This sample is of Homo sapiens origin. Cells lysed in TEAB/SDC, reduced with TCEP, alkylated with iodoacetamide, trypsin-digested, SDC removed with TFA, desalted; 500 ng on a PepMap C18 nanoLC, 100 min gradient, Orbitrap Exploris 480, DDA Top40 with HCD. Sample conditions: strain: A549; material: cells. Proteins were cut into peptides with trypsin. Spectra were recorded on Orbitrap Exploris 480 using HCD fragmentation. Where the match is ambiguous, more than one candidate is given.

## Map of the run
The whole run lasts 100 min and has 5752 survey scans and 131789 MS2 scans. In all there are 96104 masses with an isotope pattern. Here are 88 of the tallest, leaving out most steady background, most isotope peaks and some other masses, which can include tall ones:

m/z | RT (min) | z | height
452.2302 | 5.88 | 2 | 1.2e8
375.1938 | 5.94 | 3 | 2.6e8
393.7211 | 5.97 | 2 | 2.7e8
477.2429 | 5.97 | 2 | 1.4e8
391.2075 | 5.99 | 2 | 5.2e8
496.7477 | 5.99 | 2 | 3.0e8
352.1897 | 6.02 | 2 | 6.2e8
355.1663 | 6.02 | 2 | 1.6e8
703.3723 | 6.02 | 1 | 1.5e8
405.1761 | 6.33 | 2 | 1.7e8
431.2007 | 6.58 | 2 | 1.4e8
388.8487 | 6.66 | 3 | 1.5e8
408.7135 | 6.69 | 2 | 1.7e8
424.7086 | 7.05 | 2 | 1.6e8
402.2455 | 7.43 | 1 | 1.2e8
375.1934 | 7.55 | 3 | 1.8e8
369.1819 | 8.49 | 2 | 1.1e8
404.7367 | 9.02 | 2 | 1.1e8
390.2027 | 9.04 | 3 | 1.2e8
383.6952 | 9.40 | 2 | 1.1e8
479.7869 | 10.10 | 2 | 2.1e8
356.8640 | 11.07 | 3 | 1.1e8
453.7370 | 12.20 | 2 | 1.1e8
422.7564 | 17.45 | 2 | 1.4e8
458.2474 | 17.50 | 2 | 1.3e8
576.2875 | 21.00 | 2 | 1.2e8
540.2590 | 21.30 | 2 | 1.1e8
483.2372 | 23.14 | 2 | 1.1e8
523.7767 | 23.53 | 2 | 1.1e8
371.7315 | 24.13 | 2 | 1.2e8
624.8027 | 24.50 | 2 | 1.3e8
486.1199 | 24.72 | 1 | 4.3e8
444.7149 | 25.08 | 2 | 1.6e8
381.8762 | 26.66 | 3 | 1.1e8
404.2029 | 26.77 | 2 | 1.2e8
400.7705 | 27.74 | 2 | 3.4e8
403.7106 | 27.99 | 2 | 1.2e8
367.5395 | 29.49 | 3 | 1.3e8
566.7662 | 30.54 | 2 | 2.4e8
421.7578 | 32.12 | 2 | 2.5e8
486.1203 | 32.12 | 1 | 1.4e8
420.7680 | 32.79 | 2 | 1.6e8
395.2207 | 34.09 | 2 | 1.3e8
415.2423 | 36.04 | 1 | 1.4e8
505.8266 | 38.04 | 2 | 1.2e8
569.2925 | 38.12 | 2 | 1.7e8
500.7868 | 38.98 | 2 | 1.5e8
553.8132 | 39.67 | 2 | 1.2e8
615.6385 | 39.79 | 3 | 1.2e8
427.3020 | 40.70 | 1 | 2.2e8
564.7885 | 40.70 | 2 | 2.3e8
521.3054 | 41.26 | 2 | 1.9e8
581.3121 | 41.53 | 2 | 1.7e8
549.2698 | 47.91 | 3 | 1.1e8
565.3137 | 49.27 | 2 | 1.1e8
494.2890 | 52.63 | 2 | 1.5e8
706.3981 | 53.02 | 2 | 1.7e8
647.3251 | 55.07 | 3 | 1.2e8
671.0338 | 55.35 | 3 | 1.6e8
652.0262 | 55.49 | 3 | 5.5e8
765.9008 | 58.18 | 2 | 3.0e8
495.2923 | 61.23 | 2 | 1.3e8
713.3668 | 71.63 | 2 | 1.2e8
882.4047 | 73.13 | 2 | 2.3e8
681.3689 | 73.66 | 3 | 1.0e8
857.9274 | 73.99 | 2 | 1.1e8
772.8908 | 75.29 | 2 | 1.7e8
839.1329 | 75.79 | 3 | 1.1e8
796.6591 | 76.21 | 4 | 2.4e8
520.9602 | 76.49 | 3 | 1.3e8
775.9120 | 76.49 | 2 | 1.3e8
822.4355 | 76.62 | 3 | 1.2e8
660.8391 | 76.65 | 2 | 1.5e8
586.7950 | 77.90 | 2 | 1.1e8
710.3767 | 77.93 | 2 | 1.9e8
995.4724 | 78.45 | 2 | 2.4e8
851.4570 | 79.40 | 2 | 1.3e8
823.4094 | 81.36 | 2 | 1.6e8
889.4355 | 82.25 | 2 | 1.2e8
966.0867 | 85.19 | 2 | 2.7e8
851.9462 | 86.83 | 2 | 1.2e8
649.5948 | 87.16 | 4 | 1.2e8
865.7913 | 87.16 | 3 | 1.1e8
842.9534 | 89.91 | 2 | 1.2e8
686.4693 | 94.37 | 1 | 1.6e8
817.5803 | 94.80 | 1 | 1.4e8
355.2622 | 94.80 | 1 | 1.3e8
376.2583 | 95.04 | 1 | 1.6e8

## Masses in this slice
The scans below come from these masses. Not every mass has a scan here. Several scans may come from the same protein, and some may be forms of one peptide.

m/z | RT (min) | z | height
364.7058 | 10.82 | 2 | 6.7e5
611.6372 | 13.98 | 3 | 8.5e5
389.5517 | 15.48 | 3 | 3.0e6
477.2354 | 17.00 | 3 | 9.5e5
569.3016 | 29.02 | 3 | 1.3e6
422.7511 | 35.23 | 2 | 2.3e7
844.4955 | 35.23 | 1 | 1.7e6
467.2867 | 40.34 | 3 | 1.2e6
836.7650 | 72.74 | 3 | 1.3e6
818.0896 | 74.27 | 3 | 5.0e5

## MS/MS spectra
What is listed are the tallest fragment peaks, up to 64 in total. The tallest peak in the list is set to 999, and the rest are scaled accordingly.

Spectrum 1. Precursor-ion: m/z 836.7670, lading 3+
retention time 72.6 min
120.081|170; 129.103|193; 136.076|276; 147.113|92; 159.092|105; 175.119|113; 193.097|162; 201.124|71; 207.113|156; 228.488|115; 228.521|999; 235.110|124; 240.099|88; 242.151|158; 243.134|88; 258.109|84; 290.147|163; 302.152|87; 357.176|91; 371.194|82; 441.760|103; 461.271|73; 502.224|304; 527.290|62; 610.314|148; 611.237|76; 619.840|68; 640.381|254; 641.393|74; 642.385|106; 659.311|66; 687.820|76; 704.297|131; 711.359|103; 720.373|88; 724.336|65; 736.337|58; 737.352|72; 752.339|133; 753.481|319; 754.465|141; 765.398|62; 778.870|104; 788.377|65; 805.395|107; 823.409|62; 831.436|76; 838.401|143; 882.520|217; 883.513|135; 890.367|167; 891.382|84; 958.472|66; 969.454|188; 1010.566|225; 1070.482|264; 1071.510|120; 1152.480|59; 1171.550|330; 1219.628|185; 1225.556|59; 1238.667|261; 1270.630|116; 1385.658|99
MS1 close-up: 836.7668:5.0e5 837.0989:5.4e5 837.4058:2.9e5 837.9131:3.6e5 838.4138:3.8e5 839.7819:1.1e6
Best match: RIQEIIEQLDVTTSEYEK(+57.02)EK, 55% / RIQEIIEQLDVTTSEYEKE(+57.02)K, 20%
Peaks accounted for (top candidate):
- y1-H2O, 129.10
- imm. Y, 136.08
- y1, 147.11
- int. QLD, 357.18
- int. IQE, 371.19
- b7^2, 441.76
- y3, 461.27
- b4, 527.29
- b10^2, 619.84
- b5, 640.38
- y5-NH3, 736.34
- y13-NH3^2, 805.40
- b7, 882.52
- y7, 969.45
- b8, 1010.57
- y8, 1070.48
- y9, 1171.55
- b10, 1238.67
- y10, 1270.63
- y11, 1385.66

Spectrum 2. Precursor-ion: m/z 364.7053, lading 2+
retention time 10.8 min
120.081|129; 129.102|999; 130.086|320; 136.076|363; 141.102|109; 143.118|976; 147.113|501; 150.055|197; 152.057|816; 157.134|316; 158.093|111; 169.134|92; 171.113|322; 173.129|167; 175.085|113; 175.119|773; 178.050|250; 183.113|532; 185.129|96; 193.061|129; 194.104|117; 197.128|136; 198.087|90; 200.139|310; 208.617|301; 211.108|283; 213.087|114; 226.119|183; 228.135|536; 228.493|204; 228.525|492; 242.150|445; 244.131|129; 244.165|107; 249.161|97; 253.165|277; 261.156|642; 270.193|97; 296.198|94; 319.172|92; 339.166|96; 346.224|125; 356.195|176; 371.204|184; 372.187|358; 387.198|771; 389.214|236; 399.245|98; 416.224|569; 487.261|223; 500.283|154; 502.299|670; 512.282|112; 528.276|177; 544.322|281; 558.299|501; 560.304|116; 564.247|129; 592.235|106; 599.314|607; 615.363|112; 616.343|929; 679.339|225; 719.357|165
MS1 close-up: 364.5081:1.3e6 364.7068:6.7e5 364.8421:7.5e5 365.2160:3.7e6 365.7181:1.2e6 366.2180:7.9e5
Best match: GLAAPGSR, 95%
Peaks accounted for:
- a2, 143.12
- y1-NH3, 158.09
- b2, 171.11
- y1, 175.12
- y4^2, 208.62
- int. APG, 226.12
- b3, 242.15
- y5^2, 244.13
- y3, 319.17
- precursor-NH3^2, 356.20
- y4, 416.22
- y5, 487.26
- y6, 558.30

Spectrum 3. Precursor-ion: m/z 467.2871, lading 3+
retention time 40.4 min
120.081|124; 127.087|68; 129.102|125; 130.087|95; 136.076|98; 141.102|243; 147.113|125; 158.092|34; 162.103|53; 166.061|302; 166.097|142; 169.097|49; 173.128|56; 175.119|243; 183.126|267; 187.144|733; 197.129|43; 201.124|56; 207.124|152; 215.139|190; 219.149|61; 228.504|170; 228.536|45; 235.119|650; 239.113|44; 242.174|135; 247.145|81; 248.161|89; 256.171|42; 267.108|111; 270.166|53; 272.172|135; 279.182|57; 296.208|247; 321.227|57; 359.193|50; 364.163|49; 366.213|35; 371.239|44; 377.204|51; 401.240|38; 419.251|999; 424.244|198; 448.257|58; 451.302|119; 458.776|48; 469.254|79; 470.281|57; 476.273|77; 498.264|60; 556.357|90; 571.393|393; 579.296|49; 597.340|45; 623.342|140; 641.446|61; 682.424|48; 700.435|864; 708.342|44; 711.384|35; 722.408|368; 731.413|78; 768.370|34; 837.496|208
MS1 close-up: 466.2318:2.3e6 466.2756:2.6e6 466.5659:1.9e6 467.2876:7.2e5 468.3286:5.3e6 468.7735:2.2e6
Best match: RTLK(+57.02)IPAMTIAK, 40%
Peaks accounted for:
- y1-H2O, 129.10
- y1-NH3, 130.09
- y1, 147.11
- y2-NH3, 201.12
- b4-NH3^2, 270.17
- y7^2, 366.21
- b3, 371.24
- b8-NH3^2, 476.27
- b4, 556.36
- y7, 731.41

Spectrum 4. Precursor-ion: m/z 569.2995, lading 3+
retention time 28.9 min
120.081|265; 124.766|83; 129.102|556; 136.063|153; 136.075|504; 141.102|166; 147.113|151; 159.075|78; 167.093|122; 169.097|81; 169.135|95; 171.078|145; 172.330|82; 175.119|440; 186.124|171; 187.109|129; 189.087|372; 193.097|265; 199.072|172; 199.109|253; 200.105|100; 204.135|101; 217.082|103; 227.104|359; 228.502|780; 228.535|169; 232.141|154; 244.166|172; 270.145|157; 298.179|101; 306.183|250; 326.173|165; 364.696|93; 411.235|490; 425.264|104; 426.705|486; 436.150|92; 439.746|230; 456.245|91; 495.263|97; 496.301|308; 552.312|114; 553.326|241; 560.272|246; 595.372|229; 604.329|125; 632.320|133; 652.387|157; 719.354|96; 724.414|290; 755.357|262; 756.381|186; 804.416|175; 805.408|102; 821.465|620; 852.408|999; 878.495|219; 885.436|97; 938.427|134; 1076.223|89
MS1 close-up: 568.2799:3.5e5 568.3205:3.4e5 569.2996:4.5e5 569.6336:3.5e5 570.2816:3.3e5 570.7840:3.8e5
Best match: DTGK(+57.02)TPVEPEVAIHR, 70%
Peaks accounted for:
- y1, 175.12
- a2, 189.09
- b2-H2O, 199.07
- b2, 217.08
- int. TPV, 298.18
- int. PVE, 326.17
- y7^2, 411.24
- y3, 425.26
- y4, 496.30
- b5, 560.27
- y5, 595.37
- b12-H2O^2, 632.32
- y6, 724.41
- b7, 756.38
- y7, 821.47
- b8, 885.44

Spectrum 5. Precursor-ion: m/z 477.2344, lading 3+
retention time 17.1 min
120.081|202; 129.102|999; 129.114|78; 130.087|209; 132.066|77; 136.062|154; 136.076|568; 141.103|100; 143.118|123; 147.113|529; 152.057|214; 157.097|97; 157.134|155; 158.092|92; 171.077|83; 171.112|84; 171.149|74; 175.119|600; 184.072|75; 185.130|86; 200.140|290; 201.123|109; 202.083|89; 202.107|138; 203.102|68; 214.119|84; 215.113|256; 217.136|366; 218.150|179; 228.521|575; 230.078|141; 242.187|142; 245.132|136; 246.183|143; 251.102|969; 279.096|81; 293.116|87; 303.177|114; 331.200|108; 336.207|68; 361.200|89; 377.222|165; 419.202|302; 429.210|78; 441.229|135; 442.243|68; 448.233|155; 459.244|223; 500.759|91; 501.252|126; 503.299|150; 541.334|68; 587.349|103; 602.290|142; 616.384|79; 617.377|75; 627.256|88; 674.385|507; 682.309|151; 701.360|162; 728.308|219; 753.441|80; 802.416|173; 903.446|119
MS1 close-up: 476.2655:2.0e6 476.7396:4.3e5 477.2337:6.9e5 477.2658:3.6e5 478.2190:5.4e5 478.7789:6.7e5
Best match: unidentified

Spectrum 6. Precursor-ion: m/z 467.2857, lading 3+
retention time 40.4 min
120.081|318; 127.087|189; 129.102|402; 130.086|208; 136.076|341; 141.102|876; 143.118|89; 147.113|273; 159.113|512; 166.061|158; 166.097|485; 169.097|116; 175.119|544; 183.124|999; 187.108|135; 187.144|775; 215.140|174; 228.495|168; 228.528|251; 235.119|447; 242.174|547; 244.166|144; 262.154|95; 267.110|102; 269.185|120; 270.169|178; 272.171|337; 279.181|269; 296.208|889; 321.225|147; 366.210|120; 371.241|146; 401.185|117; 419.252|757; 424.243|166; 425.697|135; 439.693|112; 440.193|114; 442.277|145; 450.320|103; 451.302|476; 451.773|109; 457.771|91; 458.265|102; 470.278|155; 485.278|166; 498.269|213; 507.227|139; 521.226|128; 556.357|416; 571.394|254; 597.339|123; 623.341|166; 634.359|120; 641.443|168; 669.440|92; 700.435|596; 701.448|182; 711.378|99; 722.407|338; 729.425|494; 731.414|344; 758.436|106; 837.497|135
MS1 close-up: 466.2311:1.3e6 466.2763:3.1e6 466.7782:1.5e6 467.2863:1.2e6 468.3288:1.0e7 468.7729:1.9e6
Best match: RTLK(+57.02)IPAMTIAK, 40%
Peaks accounted for:
- y1-H2O, 129.10
- y1-NH3, 130.09
- y1, 147.11
- b4-NH3^2, 270.17
- y7^2, 366.21
- b3, 371.24
- b4, 556.36
- y6, 634.36
- a5, 641.44
- b5, 669.44
- y7, 731.41

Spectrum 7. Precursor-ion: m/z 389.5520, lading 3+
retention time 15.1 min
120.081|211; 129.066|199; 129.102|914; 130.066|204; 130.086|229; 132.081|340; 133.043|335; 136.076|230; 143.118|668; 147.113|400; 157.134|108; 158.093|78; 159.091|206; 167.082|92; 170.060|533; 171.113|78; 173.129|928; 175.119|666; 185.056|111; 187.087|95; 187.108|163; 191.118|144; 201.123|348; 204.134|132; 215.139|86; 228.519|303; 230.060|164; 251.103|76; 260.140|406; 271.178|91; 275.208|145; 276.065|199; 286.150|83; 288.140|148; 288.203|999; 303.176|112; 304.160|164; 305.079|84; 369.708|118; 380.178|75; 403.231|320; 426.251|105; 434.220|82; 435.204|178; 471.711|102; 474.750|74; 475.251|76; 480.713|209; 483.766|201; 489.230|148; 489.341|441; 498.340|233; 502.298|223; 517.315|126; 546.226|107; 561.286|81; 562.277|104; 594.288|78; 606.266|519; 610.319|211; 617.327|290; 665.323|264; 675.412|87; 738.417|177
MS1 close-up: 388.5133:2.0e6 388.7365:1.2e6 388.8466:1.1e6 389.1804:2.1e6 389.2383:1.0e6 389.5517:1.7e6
Best match: SIDLKDK(+57.02)YK, 50% / SIDLKD(+57.02)KYK, 20%
Peaks accounted for (top candidate):
- y1-H2O, 129.10
- y1-NH3, 130.09
- imm. Y, 136.08
- y1, 147.11
- a2, 173.13
- b2, 201.12
- y5^2, 369.71
- y6^2, 426.25
- y7-NH3^2, 475.25
- y7^2, 483.77
- y4, 610.32
- y5, 738.42

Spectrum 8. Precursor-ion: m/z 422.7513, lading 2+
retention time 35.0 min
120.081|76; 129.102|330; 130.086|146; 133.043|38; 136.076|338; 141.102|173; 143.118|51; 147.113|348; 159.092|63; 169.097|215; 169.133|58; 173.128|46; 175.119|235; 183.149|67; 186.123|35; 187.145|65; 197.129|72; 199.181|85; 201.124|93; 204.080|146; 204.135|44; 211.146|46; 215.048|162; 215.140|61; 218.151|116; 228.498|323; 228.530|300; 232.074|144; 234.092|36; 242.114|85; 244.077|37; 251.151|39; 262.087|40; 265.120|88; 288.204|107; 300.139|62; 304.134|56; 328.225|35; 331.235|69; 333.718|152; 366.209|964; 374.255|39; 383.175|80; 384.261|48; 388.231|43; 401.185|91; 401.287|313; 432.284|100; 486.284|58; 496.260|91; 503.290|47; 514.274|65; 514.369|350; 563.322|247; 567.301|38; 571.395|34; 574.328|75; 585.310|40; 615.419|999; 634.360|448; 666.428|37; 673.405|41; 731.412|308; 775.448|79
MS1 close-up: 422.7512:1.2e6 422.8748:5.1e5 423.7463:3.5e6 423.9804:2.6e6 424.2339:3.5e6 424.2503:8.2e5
Best match: IPAMTIAK, 99%
Peaks accounted for:
- y1-H2O, 129.10
- y1-NH3, 130.09
- y1, 147.11
- a2, 183.15
- y2-NH3, 201.12
- b2, 211.15
- y2, 218.15
- int. PAM, 300.14
- int. AMT, 304.13
- y3, 331.24
- y7^2, 366.21
- int. PAMT, 401.19
- y4, 432.28
- b5-H2O, 496.26
- b5, 514.27
- y5, 563.32
- int. PAMTIA, 585.31
- y6, 634.36
- y7, 731.41

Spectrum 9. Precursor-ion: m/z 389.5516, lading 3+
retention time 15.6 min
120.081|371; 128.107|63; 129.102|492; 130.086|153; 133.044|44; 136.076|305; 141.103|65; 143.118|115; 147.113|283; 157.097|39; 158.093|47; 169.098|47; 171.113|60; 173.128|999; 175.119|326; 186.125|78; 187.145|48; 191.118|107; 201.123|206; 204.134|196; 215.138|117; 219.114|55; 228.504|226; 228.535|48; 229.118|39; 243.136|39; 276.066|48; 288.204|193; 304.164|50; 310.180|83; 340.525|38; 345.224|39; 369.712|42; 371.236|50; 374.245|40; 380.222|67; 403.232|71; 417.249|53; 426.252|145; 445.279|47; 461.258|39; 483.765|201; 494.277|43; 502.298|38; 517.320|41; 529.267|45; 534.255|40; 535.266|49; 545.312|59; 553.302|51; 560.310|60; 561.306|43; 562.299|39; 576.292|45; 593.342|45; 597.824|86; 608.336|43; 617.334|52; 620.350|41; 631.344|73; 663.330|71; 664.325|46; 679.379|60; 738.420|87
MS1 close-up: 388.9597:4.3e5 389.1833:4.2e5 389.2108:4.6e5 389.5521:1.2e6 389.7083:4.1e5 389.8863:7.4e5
Best match: SIDLK(+57.02)DKYK, 70%
Peaks accounted for:
- y1-H2O, 129.10
- y1-NH3, 130.09
- imm. Y, 136.08
- y1, 147.11
- a2, 173.13
- b2, 201.12
- y2, 310.18
- y5^2, 369.71
- y6-H2O^2, 417.25
- y6^2, 426.25
- y7^2, 483.77
- y4, 553.30
- y5, 738.42

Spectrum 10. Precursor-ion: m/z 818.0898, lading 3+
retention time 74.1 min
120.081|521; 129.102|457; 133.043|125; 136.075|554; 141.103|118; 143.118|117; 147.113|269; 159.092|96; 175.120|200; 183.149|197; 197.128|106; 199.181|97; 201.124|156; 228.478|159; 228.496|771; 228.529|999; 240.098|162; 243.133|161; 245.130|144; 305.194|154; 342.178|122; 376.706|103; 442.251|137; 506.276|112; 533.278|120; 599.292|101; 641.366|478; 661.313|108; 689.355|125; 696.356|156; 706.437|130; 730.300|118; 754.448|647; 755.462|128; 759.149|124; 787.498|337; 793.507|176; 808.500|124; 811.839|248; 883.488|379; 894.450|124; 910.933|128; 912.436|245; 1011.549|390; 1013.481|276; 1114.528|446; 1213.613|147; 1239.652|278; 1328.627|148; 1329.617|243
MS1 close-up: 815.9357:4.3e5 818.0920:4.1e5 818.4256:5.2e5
Best match: RIQ(+0.98)EIIEQLDVTTSEYEKEK, 95%
Peaks accounted for:
- y1-H2O, 129.10
- imm. Y, 136.08
- y1, 147.11
- b7^2, 442.25
- b8^2, 506.28
- b5, 641.37
- y5, 696.36
- b6, 754.45
- b7, 883.49
- y7, 912.44
- b8, 1011.55
- y8, 1013.48
- y9, 1114.53
- y10, 1213.61
- b10, 1239.65
- y11, 1328.63

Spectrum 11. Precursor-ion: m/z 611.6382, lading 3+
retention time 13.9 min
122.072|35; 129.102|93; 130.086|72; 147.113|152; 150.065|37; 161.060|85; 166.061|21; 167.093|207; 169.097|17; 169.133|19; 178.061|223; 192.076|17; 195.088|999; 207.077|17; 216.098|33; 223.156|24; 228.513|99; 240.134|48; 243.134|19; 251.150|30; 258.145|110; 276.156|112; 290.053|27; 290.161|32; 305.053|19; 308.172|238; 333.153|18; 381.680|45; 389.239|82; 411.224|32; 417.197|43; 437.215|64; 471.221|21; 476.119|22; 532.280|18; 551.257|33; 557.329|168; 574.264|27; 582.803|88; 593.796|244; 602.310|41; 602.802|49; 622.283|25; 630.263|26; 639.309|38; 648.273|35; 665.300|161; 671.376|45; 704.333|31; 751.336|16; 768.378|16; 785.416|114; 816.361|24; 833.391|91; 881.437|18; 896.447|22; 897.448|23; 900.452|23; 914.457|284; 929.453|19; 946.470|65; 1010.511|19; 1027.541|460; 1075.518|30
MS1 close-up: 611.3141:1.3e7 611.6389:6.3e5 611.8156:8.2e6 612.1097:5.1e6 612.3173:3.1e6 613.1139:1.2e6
Best match: SQLGAHHTTPVGDGAAGTR, 70%
Peaks accounted for:
- b2, 216.10
- y6, 532.28
- b12^2, 593.80
- y8, 704.33
- y10, 900.45
Apparently also in the isolation window: GHLENNPALEK, 2+, precursor 611.31. Ions: y1 147.11, b2 195.09, y2 276.16, b3 308.17, y3 389.24, b4 437.22, b5 551.26, y5 557.33, b6 665.30, y6 671.38, y7 785.42, b8 833.39, y8 914.46, b9 946.47, y9 1027.54, b10 1075.52

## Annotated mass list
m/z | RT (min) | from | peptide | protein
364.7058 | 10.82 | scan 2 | GLAAPGSR | TMEM41B
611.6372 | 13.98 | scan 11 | SQLGAHHTTPVGDGAAGTR (uncertain) | TMEM41B, if the peptide is right
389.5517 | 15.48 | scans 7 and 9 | SIDLK(+57.02)DKYK (uncertain) | HSPD1, if the peptide is right
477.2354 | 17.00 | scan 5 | not assigned | -
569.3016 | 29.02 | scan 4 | DTGK(+57.02)TPVEPEVAIHR (uncertain) | RPS20, if the peptide is right
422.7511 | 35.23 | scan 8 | IPAMTIAK | HSPD1
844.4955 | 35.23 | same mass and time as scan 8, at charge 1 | IPAMTIAK | HSPD1
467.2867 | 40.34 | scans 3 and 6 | RTLK(+57.02)IPAMTIAK (only a guess) | HSPD1, if the peptide is right
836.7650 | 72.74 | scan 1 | RIQEIIEQLDVTTSEYEK(+57.02)EK (uncertain) | HSPD1, if the peptide is right
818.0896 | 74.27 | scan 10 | RIQ(+0.98)EIIEQLDVTTSEYEKEK | HSPD1

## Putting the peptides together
- Scans 8 and 10: 2 peptides of 60 kDa heat shock protein, mitochondrial (HSPD1, P10809). These scans cover residues 370-389 and 474-481 of its 573 residues. Scans 1, 3, 6, 7 and 9 may belong here too.